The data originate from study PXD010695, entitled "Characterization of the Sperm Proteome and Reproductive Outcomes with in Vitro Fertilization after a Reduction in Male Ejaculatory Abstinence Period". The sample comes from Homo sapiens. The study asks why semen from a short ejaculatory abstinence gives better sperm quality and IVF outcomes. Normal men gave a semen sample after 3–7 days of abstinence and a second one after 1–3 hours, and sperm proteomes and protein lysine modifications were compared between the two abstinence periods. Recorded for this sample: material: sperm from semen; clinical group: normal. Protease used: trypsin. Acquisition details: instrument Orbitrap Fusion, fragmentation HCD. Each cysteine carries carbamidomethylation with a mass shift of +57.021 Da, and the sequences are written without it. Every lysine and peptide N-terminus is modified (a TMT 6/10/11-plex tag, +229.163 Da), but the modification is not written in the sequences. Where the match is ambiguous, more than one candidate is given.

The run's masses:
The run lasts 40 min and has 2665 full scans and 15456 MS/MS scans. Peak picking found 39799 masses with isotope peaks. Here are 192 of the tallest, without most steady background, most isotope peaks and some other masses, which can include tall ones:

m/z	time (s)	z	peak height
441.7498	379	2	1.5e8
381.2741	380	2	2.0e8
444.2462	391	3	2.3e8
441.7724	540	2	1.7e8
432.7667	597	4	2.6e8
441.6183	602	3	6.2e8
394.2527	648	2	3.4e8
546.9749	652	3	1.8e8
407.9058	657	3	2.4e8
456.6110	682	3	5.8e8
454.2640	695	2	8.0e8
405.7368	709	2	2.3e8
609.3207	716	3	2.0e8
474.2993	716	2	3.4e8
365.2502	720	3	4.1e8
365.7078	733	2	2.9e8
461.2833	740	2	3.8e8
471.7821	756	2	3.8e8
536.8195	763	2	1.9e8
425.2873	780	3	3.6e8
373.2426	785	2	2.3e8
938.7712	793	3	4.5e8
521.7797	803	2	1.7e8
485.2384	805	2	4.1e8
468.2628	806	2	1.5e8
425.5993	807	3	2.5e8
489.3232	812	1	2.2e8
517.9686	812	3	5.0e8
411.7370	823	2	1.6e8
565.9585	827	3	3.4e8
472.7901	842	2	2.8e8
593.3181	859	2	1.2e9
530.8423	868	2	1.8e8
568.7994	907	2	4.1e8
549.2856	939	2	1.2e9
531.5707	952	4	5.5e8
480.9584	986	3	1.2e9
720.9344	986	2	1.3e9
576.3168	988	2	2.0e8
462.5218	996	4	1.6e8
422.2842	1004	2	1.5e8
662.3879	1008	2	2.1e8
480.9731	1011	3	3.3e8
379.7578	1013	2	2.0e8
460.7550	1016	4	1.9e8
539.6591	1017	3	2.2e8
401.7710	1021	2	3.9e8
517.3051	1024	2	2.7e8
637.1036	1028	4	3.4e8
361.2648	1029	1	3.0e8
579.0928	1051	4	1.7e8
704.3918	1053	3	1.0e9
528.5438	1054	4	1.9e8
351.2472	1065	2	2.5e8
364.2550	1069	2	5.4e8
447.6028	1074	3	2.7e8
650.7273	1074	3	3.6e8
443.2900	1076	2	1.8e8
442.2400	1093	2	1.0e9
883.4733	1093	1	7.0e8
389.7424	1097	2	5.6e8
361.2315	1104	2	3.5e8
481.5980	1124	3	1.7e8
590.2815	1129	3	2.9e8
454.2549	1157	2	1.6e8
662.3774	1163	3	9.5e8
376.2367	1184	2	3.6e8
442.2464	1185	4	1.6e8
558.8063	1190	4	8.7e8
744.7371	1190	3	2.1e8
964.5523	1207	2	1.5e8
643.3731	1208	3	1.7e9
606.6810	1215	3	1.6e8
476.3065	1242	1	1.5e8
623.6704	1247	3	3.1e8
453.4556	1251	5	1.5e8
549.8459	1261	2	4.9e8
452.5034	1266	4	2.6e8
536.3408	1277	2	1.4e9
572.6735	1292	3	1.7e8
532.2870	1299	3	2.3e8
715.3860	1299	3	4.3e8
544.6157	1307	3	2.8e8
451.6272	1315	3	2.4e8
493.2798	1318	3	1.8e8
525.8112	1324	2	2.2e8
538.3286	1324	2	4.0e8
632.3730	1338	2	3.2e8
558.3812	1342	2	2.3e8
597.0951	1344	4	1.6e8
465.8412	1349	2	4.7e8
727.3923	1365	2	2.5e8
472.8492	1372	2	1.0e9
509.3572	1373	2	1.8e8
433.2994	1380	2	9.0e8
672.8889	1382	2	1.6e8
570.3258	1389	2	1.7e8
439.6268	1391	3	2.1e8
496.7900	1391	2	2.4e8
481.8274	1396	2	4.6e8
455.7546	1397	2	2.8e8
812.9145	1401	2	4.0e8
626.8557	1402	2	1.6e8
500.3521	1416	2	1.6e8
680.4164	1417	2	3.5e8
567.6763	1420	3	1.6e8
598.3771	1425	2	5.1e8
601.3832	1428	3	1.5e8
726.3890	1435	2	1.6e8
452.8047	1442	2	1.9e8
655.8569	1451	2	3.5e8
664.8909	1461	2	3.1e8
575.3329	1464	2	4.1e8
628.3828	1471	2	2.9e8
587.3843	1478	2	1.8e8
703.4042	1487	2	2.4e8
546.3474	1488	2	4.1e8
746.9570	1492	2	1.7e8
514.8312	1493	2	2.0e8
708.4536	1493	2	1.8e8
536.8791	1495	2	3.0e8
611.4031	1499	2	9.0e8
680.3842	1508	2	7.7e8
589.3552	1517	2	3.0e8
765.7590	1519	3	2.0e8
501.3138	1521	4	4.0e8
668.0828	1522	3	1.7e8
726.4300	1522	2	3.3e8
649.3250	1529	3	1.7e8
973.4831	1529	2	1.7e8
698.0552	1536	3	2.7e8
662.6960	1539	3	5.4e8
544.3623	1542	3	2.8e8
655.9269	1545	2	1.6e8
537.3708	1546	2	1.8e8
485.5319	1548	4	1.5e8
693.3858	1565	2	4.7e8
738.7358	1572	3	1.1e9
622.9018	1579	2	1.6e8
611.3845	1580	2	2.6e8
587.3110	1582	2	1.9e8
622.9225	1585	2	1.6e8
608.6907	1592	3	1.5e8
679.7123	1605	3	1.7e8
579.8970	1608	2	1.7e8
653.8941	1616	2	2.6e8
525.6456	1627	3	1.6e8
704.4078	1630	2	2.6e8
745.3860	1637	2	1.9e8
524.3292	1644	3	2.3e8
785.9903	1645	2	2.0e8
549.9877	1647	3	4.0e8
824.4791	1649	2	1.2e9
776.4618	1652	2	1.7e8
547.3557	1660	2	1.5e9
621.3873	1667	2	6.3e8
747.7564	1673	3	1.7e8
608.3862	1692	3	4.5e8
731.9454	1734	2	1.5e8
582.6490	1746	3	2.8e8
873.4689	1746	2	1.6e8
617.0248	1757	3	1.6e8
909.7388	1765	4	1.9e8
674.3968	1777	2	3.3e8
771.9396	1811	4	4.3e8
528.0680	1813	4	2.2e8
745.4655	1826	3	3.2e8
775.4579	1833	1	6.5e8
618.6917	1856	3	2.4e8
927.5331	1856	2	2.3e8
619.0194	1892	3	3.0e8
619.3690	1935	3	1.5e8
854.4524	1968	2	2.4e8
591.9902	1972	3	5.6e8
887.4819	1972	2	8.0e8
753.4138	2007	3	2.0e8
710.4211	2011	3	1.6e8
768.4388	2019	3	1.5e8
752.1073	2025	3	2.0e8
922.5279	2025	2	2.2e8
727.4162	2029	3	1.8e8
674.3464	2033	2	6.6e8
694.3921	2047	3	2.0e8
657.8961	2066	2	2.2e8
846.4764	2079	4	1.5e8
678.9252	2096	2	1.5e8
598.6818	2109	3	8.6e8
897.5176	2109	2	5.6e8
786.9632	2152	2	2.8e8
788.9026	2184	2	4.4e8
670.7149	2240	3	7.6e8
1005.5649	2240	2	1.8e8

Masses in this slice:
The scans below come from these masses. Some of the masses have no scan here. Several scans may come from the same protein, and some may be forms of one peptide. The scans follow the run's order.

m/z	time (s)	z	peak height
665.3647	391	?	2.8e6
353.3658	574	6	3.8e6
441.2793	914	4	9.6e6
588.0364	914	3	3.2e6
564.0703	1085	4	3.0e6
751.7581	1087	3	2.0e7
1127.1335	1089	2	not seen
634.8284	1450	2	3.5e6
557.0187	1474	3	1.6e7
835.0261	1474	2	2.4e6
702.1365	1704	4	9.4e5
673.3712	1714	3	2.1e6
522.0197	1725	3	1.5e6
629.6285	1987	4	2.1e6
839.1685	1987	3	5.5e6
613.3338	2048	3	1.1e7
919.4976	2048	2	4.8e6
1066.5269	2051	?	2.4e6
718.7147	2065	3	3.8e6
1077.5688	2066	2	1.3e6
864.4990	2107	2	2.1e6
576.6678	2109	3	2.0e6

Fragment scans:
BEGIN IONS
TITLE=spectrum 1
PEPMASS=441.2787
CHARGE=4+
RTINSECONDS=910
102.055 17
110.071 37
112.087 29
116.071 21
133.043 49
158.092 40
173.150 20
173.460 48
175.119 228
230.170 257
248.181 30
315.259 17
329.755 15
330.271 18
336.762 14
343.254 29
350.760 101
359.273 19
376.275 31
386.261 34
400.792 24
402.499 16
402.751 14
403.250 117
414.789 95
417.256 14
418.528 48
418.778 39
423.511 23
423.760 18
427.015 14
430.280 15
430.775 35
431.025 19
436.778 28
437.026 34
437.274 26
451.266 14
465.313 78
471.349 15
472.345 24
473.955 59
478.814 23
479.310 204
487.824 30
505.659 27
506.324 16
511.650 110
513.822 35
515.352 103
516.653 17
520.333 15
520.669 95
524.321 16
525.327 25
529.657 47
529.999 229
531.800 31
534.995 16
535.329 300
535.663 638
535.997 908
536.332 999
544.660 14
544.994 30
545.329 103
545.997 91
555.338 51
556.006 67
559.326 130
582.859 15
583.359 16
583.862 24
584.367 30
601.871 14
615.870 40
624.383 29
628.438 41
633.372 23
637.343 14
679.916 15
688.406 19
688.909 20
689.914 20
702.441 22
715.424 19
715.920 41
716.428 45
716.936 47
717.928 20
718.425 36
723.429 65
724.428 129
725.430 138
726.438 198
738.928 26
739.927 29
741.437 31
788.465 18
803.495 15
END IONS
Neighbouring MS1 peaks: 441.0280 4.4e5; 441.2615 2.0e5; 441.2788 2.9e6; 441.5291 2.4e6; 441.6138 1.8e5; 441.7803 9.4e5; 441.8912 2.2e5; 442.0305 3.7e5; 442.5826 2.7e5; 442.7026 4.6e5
First choice: LKQECLKR
Estimated probability: 0.85
Competing matches: none of these (confidence 0.15)
Labelled peaks: immonium E at 102.055; immonium R-17 at 112.087; immonium C(cam) at 133.043; y1-17 at 158.092; y1 at 175.119; intact tag at 230.170; a1 at 315.259; b1 at 343.254; b2^2+ at 350.760; y4^2+ at 403.250; b3^2+ at 414.789; parent-18^4+ at 436.778; parent-17^4+ at 437.026; parent-17^4+ isotope at 437.274; y7^3+ at 473.955; b4^2+ at 479.310; y2-17 at 515.352; b7^3+ at 529.999; y6^2+ at 531.800; b5^2+ at 559.326; b6^2+ at 615.870; y3-17 at 628.438; y4-17 at 788.465

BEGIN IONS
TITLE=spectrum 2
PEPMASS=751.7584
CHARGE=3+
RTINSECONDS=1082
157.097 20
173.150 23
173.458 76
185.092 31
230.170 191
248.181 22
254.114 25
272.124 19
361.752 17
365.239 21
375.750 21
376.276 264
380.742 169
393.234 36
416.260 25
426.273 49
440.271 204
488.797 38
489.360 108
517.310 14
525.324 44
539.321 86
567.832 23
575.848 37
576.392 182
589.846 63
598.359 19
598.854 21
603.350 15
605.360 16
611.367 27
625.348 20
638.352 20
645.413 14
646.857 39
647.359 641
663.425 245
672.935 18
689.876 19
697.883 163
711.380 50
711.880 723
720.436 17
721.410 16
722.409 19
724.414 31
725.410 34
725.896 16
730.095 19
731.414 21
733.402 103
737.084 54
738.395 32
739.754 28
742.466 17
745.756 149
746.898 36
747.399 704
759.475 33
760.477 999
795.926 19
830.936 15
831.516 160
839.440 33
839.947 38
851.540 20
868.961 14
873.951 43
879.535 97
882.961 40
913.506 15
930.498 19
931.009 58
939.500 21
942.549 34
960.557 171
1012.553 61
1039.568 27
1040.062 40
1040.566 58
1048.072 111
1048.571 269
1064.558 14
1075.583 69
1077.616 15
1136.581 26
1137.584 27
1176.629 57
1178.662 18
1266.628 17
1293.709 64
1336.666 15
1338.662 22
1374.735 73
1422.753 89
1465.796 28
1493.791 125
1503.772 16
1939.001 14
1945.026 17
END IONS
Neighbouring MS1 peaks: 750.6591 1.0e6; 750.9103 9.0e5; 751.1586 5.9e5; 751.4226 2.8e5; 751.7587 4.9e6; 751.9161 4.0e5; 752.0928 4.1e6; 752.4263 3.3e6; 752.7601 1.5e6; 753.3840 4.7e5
First choice: YKEPTTDEAPSSIK
Estimated probability: 0.99
Labelled peaks: int(PS-28) at 157.097; int(PS) at 185.092; intact tag at 230.170; int(PSS-18) at 254.114; int(PSS) at 272.124; a1 at 365.239; b2^2+ at 375.750; y1 at 376.276; y5^2+ at 380.742; b1 at 393.234; y6^2+ at 416.260; b3^2+ at 440.271; b4^2+ at 488.797; y2 at 489.360; b5^2+ at 539.321; y3 at 576.392; b6^2+ at 589.846; b7-18^2+ at 638.352; y4-18 at 645.413; b7^2+ at 647.359; y4 at 663.425; b8^2+ at 711.880; b9-18^2+ at 738.395; y5-18 at 742.466; parent-18^3+ at 745.756; b9^2+ at 747.399; y5 at 760.477; b10^2+ at 795.926; b11-17^2+ at 830.936; y6 at 831.516; b11^2+ at 839.440; b11^2+ isotope at 839.947; a3 at 851.540; b12-18^2+ at 873.951; b3 at 879.535; b12^2+ at 882.961; b13-18^2+ at 930.498; b13^2+ at 939.500; y7-18 at 942.549; y7 at 960.557; y8 at 1075.583; y9 at 1176.629; b7 at 1293.709; y11 at 1374.735; b8 at 1422.753; a9 at 1465.796; b9 at 1493.791; y12 at 1503.772

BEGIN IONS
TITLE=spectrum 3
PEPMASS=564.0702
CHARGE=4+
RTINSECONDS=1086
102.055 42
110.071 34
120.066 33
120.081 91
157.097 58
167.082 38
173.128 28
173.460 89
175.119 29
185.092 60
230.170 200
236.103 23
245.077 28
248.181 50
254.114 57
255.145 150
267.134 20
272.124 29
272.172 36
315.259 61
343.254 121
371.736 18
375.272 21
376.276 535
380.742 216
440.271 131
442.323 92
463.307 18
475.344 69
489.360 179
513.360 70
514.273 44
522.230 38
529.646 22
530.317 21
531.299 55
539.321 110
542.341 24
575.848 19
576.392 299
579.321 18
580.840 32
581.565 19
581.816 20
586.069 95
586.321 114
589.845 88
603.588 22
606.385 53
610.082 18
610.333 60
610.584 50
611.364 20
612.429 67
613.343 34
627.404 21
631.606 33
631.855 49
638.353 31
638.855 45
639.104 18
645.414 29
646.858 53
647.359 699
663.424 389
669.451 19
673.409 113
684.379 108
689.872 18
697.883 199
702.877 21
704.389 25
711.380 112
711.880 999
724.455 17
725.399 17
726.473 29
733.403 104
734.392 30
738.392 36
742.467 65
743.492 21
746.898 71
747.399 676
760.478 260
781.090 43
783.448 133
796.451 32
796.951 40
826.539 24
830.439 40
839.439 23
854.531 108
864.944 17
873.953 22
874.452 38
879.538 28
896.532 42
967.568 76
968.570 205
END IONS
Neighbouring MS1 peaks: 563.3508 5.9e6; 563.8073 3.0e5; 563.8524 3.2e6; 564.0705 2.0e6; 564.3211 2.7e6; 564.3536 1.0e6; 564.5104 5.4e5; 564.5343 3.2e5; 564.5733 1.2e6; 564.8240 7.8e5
The same neutral mass as scan 2, at another charge and at about the same time. The peaks in common include that scan's b9^2+, b11^2+, y1, y2, y3, y4, y5 and y5^2+.
First choice: YKEPTTDEAPSSIK
Estimated probability: 0.99
Labelled peaks: immonium E at 102.055; int(PS-28) at 157.097; int(PS-18) at 167.082; int(PS) at 185.092; intact tag at 230.170; int(DE) at 245.077; int(PSS-18) at 254.114; int(PSS) at 272.124; y5-18^2+ at 371.736; y1 at 376.276; y5^2+ at 380.742; b3^2+ at 440.271; y2 at 489.360; b5-18^2+ at 530.317; b5^2+ at 539.321; y3 at 576.392; b6-18^2+ at 580.840; b6^2+ at 589.845; b7-18^2+ at 638.353; b7-18^2+ isotope at 638.855; y4-18 at 645.414; b7^2+ at 647.359; y4 at 663.424; b8-18^2+ at 702.877; b8^2+ at 711.880; b9-18^2+ at 738.392; y5-18 at 742.467; b9^2+ at 747.399; y5 at 760.478; b11-18^2+ at 830.439; b11^2+ at 839.439; b12-18^2+ at 873.953; b12-17^2+ at 874.452; b3 at 879.538

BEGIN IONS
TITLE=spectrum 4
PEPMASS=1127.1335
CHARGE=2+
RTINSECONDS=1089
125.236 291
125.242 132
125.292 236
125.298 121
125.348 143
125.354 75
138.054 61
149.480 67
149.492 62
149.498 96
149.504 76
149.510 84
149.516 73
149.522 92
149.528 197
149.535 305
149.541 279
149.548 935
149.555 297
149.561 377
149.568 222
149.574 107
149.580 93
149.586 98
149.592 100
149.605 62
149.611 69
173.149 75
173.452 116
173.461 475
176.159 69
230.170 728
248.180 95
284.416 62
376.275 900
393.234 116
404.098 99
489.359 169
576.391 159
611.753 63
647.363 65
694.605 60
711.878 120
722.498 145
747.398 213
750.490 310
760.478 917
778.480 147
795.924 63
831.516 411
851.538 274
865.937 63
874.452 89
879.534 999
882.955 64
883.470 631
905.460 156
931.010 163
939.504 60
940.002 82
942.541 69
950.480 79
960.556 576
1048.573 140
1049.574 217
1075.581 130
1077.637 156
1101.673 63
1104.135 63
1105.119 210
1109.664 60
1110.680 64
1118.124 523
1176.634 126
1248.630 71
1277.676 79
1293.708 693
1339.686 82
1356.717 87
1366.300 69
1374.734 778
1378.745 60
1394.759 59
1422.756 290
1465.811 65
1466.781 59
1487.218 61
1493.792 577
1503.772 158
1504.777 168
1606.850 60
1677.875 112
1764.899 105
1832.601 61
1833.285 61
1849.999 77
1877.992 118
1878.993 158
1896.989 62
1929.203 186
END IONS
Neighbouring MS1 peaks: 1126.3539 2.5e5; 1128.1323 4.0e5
The same neutral mass as scan 3, at another charge and at about the same time. Recurring here: that scan's b3, b7^2+, b8^2+, b9^2+, y1, y2, y3 and y5.
First choice: YKEPTTDEAPSSIK
Estimated probability: 0.99
Labelled peaks: intact tag at 230.170; y1 at 376.275; b1 at 393.234; y2 at 489.359; y3 at 576.391; b7^2+ at 647.363; b8^2+ at 711.878; a2 at 722.498; b9^2+ at 747.398; b2 at 750.490; y5 at 760.478; b10^2+ at 795.924; y6 at 831.516; a3 at 851.538; b12-17^2+ at 874.452; b3 at 879.534; b12^2+ at 882.955; y13^2+ at 931.010; b13^2+ at 939.504; b13^2+ isotope at 940.002; y7-18 at 942.541; y7 at 960.556; y8 at 1075.581; b5 at 1077.637; parent-18^2+ at 1118.124; y9 at 1176.634; y10 at 1277.676; b7 at 1293.708; y11-18 at 1356.717; y11 at 1374.734; a8 at 1394.759; b8 at 1422.756; b9 at 1493.792; y12 at 1503.772; y12 isotope at 1504.777; b11 at 1677.875; b12 at 1764.899; a13 at 1849.999; b13 at 1877.992; b13 isotope at 1878.993

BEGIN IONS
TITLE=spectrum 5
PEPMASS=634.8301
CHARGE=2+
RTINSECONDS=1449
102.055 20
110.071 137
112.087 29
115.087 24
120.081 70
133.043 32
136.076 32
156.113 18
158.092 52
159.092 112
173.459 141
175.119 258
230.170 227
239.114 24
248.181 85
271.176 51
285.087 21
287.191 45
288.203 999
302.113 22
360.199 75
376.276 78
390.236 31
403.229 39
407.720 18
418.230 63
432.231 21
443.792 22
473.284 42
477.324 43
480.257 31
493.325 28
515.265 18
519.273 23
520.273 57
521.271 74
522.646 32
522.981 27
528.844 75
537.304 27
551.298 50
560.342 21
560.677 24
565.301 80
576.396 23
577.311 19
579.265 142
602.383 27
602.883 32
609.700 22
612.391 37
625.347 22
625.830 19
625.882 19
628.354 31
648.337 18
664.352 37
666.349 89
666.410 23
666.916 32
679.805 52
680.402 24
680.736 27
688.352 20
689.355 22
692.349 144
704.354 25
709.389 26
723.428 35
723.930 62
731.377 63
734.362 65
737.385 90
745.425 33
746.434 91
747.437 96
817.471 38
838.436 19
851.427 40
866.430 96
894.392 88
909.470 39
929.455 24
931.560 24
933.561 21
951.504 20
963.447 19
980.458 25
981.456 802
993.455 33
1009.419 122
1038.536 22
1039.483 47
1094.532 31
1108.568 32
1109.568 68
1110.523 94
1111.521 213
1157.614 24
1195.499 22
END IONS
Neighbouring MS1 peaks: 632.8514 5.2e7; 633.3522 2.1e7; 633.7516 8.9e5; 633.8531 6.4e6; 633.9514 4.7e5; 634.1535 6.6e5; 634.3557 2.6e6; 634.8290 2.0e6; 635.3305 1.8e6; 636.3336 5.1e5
First choice: GMFTAEDLR
Estimated probability: 0.99
Labelled peaks: immonium E at 102.055; immonium R-17 at 112.087; immonium F at 120.081; y1-17 at 158.092; y1 at 175.119; intact tag at 230.170; y2-17 at 271.176; b1 at 287.191; y2 at 288.203; a2 at 390.236; y3 at 403.229; b2 at 418.230; a3 at 537.304; b3 at 565.301; parent-18^2+ at 625.830; b4-18 at 648.337; b4 at 666.349; y6 at 704.354; a5 at 709.389; b5 at 737.385; a6 at 838.436; y7 at 851.427; b6 at 866.430; b7-18 at 963.447; b7 at 981.456; b8 at 1094.532

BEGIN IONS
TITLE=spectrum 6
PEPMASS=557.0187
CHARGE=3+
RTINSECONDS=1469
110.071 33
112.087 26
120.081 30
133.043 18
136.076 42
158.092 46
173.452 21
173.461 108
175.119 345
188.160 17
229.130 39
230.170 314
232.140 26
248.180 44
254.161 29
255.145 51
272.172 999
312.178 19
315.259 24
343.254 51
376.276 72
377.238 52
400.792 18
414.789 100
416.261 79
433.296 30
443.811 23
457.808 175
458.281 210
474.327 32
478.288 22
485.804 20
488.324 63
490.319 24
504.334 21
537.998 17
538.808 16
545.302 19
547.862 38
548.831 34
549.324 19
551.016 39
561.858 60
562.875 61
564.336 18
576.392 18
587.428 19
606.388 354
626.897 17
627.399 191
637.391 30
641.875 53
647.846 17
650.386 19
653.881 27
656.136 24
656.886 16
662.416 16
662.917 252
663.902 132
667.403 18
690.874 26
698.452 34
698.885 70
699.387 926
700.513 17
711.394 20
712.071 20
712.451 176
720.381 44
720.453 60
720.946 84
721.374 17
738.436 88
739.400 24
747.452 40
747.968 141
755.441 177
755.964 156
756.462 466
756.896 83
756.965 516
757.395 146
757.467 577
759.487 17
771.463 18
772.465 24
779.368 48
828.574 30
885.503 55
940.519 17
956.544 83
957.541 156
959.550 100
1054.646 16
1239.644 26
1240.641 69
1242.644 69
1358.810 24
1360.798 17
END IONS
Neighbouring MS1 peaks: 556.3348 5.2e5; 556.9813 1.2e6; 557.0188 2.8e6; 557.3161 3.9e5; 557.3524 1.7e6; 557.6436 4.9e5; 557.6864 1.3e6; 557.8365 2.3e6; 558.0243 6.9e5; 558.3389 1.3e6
First choice: LDVKPLEAVAR
Estimated probability: 0.99
Labelled peaks: immonium R-17 at 112.087; y1-17 at 158.092; y1 at 175.119; y2-17 at 229.130; intact tag at 230.170; a1 at 315.259; b1 at 343.254; y4 at 416.261; b4^2+ at 457.808; b2 at 458.281; y5 at 545.302; parent-18^3+ at 551.016; b6^2+ at 562.875; y9^2+ at 606.388; b7^2+ at 627.399; b8^2+ at 662.917; y10^2+ at 663.902; b9^2+ at 712.451; b10^2+ at 747.968; y7 at 755.441

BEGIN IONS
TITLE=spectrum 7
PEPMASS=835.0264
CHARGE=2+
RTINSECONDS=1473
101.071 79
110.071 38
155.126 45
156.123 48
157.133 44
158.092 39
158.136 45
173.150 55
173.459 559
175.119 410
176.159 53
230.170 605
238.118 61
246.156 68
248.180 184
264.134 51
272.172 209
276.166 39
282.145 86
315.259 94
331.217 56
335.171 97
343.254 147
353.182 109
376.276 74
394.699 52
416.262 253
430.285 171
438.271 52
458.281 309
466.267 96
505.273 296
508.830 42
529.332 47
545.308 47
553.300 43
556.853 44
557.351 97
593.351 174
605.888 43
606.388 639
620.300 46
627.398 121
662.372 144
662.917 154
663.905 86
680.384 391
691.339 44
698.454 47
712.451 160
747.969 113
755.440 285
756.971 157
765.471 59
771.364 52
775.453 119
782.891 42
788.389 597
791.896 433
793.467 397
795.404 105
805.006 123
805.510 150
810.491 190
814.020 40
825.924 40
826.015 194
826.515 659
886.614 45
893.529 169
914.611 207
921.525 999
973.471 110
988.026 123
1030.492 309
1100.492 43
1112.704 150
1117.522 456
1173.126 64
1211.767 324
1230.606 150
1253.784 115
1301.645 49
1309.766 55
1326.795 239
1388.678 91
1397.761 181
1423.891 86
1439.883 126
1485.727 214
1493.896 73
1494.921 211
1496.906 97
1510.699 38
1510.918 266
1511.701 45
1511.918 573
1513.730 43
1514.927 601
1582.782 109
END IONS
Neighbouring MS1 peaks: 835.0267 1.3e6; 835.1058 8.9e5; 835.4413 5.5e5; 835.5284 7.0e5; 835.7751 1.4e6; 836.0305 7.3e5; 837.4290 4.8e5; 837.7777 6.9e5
Same neutral mass as scan 6, at another charge and at about the same time. The peaks in common include that scan's b9^2+, b10^2+, y1, y4, y5, y7, y9^2+ and y10^2+.
First choice: LDVKPLEAVAR
Estimated probability: 0.99
Labelled peaks: y1-17 at 158.092; y1 at 175.119; intact tag at 230.170; y2 at 246.156; a1 at 315.259; b1 at 343.254; y4 at 416.262; a2 at 430.285; b2 at 458.281; y5 at 545.308; y8^2+ at 556.853; b3 at 557.351; y9^2+ at 606.388; b7^2+ at 627.398; b8^2+ at 662.917; y10^2+ at 663.905; b9^2+ at 712.451; b10^2+ at 747.969; y7 at 755.440; parent-18^2+ at 826.015; parent-17^2+ at 826.515; a4 at 886.614; b4 at 914.611; y8 at 1112.704; y9 at 1211.767; b7 at 1253.784; y10-17 at 1309.766; y10 at 1326.795; b9 at 1423.891; b10 at 1494.921

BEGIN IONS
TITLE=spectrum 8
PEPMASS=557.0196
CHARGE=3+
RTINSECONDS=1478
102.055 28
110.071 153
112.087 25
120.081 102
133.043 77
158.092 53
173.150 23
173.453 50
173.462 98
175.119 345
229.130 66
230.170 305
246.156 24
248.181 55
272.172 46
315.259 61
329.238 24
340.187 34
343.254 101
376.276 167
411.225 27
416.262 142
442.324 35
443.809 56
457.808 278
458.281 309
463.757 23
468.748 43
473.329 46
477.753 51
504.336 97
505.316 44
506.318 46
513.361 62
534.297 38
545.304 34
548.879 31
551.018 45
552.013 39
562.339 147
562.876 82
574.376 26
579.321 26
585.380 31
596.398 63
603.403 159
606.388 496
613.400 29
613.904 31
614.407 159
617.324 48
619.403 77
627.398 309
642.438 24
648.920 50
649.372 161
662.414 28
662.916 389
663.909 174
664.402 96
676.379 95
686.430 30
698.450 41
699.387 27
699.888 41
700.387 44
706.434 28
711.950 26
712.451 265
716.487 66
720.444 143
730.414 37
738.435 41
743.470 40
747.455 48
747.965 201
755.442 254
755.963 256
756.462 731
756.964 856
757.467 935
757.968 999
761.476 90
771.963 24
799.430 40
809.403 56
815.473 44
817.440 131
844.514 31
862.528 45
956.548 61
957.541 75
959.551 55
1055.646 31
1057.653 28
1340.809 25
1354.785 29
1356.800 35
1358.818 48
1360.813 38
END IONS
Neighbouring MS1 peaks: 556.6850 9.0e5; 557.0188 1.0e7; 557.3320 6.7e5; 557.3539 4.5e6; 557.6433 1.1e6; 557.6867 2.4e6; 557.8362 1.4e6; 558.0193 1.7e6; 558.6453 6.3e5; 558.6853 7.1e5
Same neutral mass as scan 7, in a different charge state and at about the same time. Shared peaks include that scan's b9^2+, b10^2+, y1, y2, y4, y5, y7 and y9^2+.
First choice: LDVKPLEAVAR
Estimated probability: 0.99
Labelled peaks: immonium E at 102.055; immonium R-17 at 112.087; y1-17 at 158.092; y1 at 175.119; y2-17 at 229.130; intact tag at 230.170; y2 at 246.156; a1 at 315.259; int(PLE) at 340.187; b1 at 343.254; int(PLEA) at 411.225; y4 at 416.262; b4^2+ at 457.808; b2 at 458.281; y5 at 545.304; parent-18^3+ at 551.018; b6^2+ at 562.876; y9^2+ at 606.388; b7^2+ at 627.398; b8^2+ at 662.916; b9^2+ at 712.451; b10^2+ at 747.965; y7 at 755.442
Likely also present: VIATFTCSGEK, charge 3, m/z 557.64; its peaks: y1 at 376.276; b2 at 442.324; y2 at 505.316; b3 at 513.361; y3 at 562.339; b4 at 614.407; y4 at 649.372; b5 at 761.476; y5 at 809.403; b6 at 862.528

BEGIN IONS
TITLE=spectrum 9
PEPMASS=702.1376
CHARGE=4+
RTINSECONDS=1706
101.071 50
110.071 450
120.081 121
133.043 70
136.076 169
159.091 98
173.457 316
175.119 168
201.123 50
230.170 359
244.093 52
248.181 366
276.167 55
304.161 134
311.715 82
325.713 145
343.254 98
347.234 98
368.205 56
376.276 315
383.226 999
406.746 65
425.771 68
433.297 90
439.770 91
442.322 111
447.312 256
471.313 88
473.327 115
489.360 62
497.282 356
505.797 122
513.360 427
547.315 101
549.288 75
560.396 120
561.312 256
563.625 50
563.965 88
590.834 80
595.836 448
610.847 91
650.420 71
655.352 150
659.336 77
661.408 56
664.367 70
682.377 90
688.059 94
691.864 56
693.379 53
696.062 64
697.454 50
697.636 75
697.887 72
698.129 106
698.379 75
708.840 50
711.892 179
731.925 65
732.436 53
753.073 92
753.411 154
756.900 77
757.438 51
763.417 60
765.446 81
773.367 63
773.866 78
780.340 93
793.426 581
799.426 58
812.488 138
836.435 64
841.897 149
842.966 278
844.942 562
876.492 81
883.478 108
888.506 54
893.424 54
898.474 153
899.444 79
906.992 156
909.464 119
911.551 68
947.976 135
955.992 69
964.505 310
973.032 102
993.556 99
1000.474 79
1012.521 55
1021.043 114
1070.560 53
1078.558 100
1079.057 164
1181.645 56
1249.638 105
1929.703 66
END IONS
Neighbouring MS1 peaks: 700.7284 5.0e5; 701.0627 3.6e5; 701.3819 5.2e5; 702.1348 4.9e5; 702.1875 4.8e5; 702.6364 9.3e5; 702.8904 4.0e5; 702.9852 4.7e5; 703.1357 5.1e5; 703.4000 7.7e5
First choice: LVAHDIDQVYLENYIKEER
Estimated probability: 0.99
Labelled peaks: immonium Q at 101.071; immonium H at 110.071; immonium Y at 136.076; y1 at 175.119; intact tag at 230.170; int(DQ) at 244.093; y2 at 304.161; b4^2+ at 325.713; b1 at 343.254; b5^2+ at 383.226; b6^2+ at 439.770; b2 at 442.322; b7^2+ at 497.282; b3 at 513.360; b8^2+ at 561.312; y7^2+ at 590.834; b9^2+ at 610.847; b4 at 650.420; y8^2+ at 655.352; parent-18^4+ at 697.636; parent-18^4+ isotope at 697.887; y9^2+ at 711.892; b5 at 765.446; y10^2+ at 793.426; y11^2+ at 842.966; y12-17^2+ at 898.474; y12^2+ at 906.992; y13-17^2+ at 955.992; y13^2+ at 964.505; b7 at 993.556; y14-17^2+ at 1012.521; y14^2+ at 1021.043; y15^2+ at 1078.558; y15^2+ isotope at 1079.057

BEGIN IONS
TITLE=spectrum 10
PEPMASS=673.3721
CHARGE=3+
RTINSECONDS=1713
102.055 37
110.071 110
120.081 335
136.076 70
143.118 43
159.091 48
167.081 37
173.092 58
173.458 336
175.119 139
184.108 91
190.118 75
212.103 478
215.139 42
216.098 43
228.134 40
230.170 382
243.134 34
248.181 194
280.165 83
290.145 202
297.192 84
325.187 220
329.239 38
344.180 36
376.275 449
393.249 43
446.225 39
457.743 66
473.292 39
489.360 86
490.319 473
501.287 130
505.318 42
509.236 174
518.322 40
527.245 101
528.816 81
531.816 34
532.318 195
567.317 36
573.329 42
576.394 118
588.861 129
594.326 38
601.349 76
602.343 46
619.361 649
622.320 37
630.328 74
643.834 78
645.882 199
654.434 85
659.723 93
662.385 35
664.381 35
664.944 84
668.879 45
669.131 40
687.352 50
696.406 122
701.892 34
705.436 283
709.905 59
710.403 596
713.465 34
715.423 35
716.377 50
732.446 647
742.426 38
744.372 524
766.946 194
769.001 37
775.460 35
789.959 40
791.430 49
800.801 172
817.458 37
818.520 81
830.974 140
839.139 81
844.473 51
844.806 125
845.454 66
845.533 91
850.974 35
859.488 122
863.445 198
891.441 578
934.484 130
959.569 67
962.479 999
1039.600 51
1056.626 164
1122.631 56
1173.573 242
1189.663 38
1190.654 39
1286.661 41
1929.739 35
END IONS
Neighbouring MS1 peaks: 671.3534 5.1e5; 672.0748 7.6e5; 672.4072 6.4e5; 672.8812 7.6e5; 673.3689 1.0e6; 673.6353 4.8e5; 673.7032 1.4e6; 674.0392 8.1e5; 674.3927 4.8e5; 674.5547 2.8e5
First choice: VGDEGGFAPNILENK
Estimated probability: 0.99
Labelled peaks: immonium E at 102.055; immonium F at 120.081; int(PN-28) at 184.108; int(PN) at 212.103; int(LE-28) at 215.139; int(NI) at 228.134; intact tag at 230.170; int(LE) at 243.134; int(PNI) at 325.187; b1 at 329.239; y1 at 376.275; a3 at 473.292; y2 at 490.319; b3 at 501.287; y7^2+ at 528.816; int(PNILE) at 567.317; y3-18 at 601.349; y3 at 619.361; b4 at 630.328; b5 at 687.352; y4-17 at 715.423; a6 at 716.377; y4 at 732.446; b6 at 744.372; y5 at 845.533; a7 at 863.445; b7 at 891.441; a8 at 934.484; y6 at 959.569; b8 at 962.479; y7-17 at 1039.600; y7 at 1056.626; b10 at 1173.573; b11 at 1286.661

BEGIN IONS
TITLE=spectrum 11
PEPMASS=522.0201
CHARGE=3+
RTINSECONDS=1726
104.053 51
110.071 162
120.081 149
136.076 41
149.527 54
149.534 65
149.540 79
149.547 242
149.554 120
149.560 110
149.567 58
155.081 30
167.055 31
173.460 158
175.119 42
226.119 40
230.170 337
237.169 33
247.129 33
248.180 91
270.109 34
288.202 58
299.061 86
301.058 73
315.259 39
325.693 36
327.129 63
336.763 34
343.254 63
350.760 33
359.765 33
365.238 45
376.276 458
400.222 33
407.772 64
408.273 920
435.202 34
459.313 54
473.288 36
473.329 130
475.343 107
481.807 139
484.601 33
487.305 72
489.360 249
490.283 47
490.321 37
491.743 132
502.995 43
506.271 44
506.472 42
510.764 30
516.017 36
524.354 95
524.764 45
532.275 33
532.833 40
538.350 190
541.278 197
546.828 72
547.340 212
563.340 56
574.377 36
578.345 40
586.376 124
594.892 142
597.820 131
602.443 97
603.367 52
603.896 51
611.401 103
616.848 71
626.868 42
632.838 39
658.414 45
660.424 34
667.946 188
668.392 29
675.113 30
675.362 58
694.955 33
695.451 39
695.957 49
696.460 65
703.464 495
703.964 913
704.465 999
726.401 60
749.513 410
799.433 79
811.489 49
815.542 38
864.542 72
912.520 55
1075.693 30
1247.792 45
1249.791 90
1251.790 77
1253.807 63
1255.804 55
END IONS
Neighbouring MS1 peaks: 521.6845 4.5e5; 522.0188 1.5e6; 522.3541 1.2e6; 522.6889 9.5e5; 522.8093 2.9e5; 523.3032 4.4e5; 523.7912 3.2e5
First choice: LKDFLIK
Estimated probability: 0.99
Labelled peaks: immonium F at 120.081; intact tag at 230.170; a1 at 315.259; b1 at 343.254; b2^2+ at 350.760; y1 at 376.276; b3^2+ at 408.273; b4^2+ at 481.807; y2 at 489.360; parent-18^3+ at 516.017; b5^2+ at 538.350; b6-17^2+ at 586.376; b6^2+ at 594.892; y3 at 602.443; y6^2+ at 611.401; y4 at 749.513; b3 at 815.542; y5 at 864.542; b5 at 1075.693

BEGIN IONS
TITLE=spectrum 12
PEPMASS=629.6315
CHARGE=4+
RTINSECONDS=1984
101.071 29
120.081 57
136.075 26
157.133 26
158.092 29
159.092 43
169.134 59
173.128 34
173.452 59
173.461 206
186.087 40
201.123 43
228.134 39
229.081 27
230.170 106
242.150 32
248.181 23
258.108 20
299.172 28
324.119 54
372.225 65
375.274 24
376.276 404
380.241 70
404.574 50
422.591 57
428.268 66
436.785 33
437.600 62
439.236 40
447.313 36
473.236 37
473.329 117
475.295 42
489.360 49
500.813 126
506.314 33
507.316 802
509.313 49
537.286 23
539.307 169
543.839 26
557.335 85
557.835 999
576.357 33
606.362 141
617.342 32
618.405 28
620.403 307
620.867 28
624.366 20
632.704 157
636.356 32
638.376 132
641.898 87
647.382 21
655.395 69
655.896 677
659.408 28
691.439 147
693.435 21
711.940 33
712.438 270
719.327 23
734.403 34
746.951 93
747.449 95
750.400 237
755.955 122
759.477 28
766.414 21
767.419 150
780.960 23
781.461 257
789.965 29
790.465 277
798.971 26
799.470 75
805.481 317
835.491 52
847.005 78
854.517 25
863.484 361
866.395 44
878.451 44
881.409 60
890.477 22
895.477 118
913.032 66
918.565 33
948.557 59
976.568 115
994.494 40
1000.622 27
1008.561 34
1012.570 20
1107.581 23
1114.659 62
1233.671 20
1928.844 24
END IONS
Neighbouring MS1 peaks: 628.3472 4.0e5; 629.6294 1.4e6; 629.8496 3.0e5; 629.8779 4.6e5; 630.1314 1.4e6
First choice: KGDIQNPVLSSINAIMK
Estimated probability: 0.90
Labelled peaks: immonium Q at 101.071; int(NA-28) at 158.092; int(LS-28) at 173.128; int(NA) at 186.087; int(LS) at 201.123; int(IN) at 228.134; intact tag at 230.170; int(IQ) at 242.150; int(INA) at 299.172; y1 at 376.276; b3^2+ at 380.241; b4-17^2+ at 428.268; b4^2+ at 436.785; b5^2+ at 500.813; y2 at 507.316; b6^2+ at 557.835; b7^2+ at 606.362; y3 at 620.403; b8-17^2+ at 647.382; b8^2+ at 655.896; y4 at 691.439; b9^2+ at 712.438; b10-18^2+ at 746.951; b10-18^2+ isotope at 747.449; b10^2+ at 755.955; b3 at 759.477; b11-18^2+ at 790.465; b11^2+ at 799.470; y5 at 805.481; b12-18^2+ at 847.005; b13^2+ at 913.032; y6 at 918.565; b14^2+ at 948.557; b5 at 1000.622; b6 at 1114.659

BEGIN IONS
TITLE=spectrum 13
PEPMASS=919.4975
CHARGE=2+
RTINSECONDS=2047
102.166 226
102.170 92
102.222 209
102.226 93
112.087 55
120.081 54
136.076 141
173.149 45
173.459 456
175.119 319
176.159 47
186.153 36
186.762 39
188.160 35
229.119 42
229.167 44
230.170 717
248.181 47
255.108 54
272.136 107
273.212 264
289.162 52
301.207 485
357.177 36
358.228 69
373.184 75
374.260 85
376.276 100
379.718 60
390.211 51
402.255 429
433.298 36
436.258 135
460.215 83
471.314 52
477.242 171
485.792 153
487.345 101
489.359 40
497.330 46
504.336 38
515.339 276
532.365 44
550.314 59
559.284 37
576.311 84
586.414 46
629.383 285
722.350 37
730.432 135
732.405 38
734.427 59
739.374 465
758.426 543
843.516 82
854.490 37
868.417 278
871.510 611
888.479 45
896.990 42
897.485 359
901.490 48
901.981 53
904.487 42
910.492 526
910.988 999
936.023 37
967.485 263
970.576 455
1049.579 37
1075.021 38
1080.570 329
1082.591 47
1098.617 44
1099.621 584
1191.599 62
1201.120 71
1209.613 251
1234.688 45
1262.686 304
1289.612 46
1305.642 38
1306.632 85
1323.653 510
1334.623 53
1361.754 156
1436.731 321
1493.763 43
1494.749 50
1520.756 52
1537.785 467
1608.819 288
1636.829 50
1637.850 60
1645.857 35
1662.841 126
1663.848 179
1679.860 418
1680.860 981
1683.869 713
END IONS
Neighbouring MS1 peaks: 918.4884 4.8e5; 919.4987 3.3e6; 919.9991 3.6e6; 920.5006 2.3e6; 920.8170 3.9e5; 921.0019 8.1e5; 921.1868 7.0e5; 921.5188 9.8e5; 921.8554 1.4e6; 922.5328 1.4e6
First choice: ATLNELVEYVSTNR
Estimated probability: 0.99
Labelled peaks: immonium R-17 at 112.087; immonium Y at 136.076; y1 at 175.119; int(VE) at 229.119; intact tag at 230.170; y2-17 at 272.136; a1 at 273.212; y2 at 289.162; b1 at 301.207; int(LNE) at 357.177; y3-17 at 373.184; a2 at 374.260; y3 at 390.211; b2 at 402.255; y4-17 at 460.215; y4 at 477.242; a3 at 487.345; b3-18 at 497.330; b3 at 515.339; y5-17 at 559.284; y5 at 576.311; b4 at 629.383; y6-17 at 722.350; a5 at 730.432; y6 at 739.374; b5 at 758.426; a6 at 843.516; b6-17 at 854.490; y7 at 868.417; b6 at 871.510; parent-18^2+ at 910.492; parent-17^2+ at 910.988; y8 at 967.485; b7 at 970.576; y9 at 1080.570; b8-17 at 1082.591; b8 at 1099.621; y10-18 at 1191.599; y10 at 1209.613; a9 at 1234.688; b9 at 1262.686; y11-18 at 1305.642; y11-17 at 1306.632; y11 at 1323.653; b10 at 1361.754; y12 at 1436.731; y13-17 at 1520.756; y13 at 1537.785; b13-18 at 1645.857

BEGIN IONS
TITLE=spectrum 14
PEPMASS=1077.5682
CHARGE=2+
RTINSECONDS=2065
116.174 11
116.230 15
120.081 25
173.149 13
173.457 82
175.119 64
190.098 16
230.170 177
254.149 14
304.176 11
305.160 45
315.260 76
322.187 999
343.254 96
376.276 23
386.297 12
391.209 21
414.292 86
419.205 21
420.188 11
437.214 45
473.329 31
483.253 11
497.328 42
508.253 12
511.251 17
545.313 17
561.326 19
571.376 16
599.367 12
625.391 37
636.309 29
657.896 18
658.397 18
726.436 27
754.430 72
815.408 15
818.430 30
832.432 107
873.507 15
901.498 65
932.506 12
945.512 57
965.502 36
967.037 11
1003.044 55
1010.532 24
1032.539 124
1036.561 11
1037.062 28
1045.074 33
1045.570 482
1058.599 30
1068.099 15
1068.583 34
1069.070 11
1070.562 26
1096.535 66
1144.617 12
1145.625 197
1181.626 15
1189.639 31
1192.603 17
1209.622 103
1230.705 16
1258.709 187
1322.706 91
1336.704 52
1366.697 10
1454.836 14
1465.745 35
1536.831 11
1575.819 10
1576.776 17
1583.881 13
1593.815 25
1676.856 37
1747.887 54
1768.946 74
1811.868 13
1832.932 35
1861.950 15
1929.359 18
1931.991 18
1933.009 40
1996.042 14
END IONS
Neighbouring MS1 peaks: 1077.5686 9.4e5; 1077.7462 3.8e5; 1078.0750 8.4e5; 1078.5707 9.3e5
First choice: LAM[+15.9949]QEFMILPVGAAN[+0.9840]FR
Estimated probability: 0.99
Labelled peaks: immonium F at 120.081; y1 at 175.119; intact tag at 230.170; int(PVG) at 254.149; y2-18 at 304.176; y2-17 at 305.160; a1 at 315.260; y2 at 322.187; b1 at 343.254; a2 at 386.297; b2 at 414.292; y3-18 at 419.205; y3-17 at 420.188; y3 at 437.214; b3-64 at 497.328; y4 at 508.253; int(PVGAAN[+0.9840]) at 511.251; b3 at 561.326; b4-64 at 625.391; y6 at 636.309; b5-64 at 754.430; y8-17 at 815.408; b5 at 818.430; y8 at 832.432; b6-64 at 901.498; y9 at 945.512; b6 at 965.502; b7-64 at 1032.539; parent-64^2+ at 1045.570; y10 at 1058.599; b7 at 1096.535; b8-64 at 1145.625; a8 at 1181.626; y11 at 1189.639; b8-17 at 1192.603; b8 at 1209.622; b9-64 at 1258.709; b9 at 1322.706; y12 at 1336.704; b11-64 at 1454.836; y13 at 1465.745; y14-17 at 1576.776; y14 at 1593.815; y15-64 at 1676.856; y16-64 at 1747.887; b15-64 at 1768.946; y16 at 1811.868; b15 at 1832.932

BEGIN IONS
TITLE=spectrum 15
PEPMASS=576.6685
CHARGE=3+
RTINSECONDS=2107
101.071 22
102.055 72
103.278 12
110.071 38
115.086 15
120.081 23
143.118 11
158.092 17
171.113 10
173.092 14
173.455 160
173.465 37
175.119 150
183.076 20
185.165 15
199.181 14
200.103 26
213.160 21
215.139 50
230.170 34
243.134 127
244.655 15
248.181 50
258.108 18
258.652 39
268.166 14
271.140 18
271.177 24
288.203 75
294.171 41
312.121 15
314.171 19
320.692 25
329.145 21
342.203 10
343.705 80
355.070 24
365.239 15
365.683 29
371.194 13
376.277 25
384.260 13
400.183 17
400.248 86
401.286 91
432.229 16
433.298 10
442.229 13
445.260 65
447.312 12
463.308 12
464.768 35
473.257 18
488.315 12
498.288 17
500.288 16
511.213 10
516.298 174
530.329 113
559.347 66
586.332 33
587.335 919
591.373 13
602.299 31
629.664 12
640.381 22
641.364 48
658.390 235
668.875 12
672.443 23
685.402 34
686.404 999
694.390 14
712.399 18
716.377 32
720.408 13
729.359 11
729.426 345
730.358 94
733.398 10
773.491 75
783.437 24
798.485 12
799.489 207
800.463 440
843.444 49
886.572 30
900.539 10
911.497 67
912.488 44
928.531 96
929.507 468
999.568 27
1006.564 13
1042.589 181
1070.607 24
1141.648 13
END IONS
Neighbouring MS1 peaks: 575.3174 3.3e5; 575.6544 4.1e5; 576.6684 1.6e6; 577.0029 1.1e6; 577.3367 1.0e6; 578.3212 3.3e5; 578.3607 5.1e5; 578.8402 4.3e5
First choice: NTAAVLEAAQELLR
Estimated probability: 0.99
Labelled peaks: immonium Q at 101.071; immonium E at 102.055; int(AV-28) at 143.118; y1-17 at 158.092; int(AV) at 171.113; int(TA) at 173.092; y1 at 175.119; int(VL-28) at 185.165; int(AQ) at 200.103; int(VL) at 213.160; int(LE-28) at 215.139; intact tag at 230.170; int(LE) at 243.134; int(QE) at 258.108; int(AAQ) at 271.140; y2-17 at 271.177; y2 at 288.203; int(LEA) at 314.171; y5-18^2+ at 320.692; int(AQE) at 329.145; int(VLE) at 342.203; int(QEL) at 371.194; y3-17 at 384.260; int(EAAQ) at 400.183; y3 at 401.286; int(AQEL) at 442.229; b2 at 445.260; b3-18 at 498.288; b3 at 516.298; y4 at 530.329; b4 at 587.335; y5-18 at 640.381; y5-17 at 641.364; y5 at 658.390; b5 at 686.404; y6-17 at 712.399; y6 at 729.426; y7-17 at 783.437; b6 at 799.489; y7 at 800.463; a7 at 900.539; b7-17 at 911.497; b7 at 928.531; y8 at 929.507; b8 at 999.568; y9 at 1042.589; b9 at 1070.607; y10 at 1141.648

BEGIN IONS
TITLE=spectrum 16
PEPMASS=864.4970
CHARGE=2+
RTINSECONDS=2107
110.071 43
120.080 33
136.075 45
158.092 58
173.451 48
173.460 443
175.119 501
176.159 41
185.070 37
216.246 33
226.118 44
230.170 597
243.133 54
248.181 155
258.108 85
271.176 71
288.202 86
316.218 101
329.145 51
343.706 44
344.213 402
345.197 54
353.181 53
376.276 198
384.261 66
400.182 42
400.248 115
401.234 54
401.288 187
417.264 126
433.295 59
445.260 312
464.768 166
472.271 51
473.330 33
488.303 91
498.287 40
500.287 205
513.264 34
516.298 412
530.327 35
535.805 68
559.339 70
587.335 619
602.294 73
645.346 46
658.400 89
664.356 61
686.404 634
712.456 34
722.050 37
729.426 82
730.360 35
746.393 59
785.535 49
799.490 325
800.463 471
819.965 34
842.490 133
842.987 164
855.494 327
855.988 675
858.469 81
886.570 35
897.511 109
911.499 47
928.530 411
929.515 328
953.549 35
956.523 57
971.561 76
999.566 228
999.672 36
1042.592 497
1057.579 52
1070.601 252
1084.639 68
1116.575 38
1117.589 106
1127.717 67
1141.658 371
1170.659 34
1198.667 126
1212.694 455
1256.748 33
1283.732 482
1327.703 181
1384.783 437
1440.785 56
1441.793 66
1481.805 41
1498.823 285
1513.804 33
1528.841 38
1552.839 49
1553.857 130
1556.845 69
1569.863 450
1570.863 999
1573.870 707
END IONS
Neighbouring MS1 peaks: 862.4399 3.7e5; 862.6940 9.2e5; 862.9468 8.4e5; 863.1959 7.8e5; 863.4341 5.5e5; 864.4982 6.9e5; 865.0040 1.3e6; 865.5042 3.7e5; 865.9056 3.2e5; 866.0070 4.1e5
The same neutral mass as scan 15, at another charge and at about the same time. Recurring here: that scan's y2, y3, y4, y6, y7, y8, y9 and y10.
First choice: NTAAVLEAAQELLR
Estimated probability: 0.99
Labelled peaks: y1-17 at 158.092; y1 at 175.119; intact tag at 230.170; int(LE) at 243.133; int(QE) at 258.108; y2-17 at 271.176; y2 at 288.202; a1 at 316.218; int(AQE) at 329.145; b1 at 344.213; y3-17 at 384.261; int(EAAQ) at 400.182; y3 at 401.288; a2 at 417.264; b2 at 445.260; a3 at 488.303; b3-18 at 498.287; b3 at 516.298; y4 at 530.327; a4 at 559.339; b4 at 587.335; b5 at 686.404; y6 at 729.426; b6 at 799.490; y7 at 800.463; parent-18^2+ at 855.494; parent-17^2+ at 855.988; b7-17 at 911.499; b7 at 928.530; y8 at 929.515; b8 at 999.566; y9 at 1042.592; b9 at 1070.601; y10 at 1141.658; b10 at 1198.667; y11 at 1212.694; y12 at 1283.732; b11 at 1327.703; y13 at 1384.783; b12 at 1440.785; b12 isotope at 1441.793

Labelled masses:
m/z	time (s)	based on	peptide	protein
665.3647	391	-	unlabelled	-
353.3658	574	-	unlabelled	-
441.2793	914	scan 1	LKQECLKR	FSIP2
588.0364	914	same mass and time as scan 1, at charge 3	LKQECLKR	FSIP2
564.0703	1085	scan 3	YKEPTTDEAPSSIK	FSIP2
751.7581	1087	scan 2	YKEPTTDEAPSSIK	FSIP2
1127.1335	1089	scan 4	YKEPTTDEAPSSIK	FSIP2
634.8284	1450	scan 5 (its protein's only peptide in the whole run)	GMFTAEDLR	ATP6V1F (rests on one peptide)
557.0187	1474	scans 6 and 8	LDVKPLEAVAR	FSIP2
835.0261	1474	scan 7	LDVKPLEAVAR	FSIP2
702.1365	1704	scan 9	LVAHDIDQVYLENYIKEER	FSIP2
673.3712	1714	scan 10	VGDEGGFAPNILENK	ENO1
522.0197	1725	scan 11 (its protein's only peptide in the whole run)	LKDFLIK	POLG2 (rests on one peptide)
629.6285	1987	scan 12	KGDIQNPVLSSINAIMK	FSIP2
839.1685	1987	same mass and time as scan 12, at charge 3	KGDIQNPVLSSINAIMK	FSIP2
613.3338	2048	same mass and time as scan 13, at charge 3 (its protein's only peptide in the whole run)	ATLNELVEYVSTNR	PPP2R5A (rests on one peptide)
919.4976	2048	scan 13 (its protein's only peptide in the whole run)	ATLNELVEYVSTNR	PPP2R5A (rests on one peptide)
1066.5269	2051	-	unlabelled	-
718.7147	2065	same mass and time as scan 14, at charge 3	LAM[+15.9949]QEFMILPVGAAN[+0.9840]FR	ENO1
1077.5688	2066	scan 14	LAM[+15.9949]QEFMILPVGAAN[+0.9840]FR	ENO1
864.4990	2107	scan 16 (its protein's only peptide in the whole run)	NTAAVLEAAQELLR	AFG2B (rests on one peptide)
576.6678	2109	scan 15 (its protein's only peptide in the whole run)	NTAAVLEAAQELLR	AFG2B (rests on one peptide)

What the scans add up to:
- Scans 1, 2, 3, 4, 6, 7, 8, 9 and 12: 5 peptides of Fibrous sheath-interacting protein 2 (FSIP2, Q5CZC0). These scans cover residues 5484-5500, 5870-5883, 6554-6561, 6603-6613 and 6643-6661 of its 6907 residues.
- Scans 10 and 14: 2 peptides of Alpha-enolase (ENO1, P06733). These scans cover residues 163-179 and 207-221 of its 434 residues.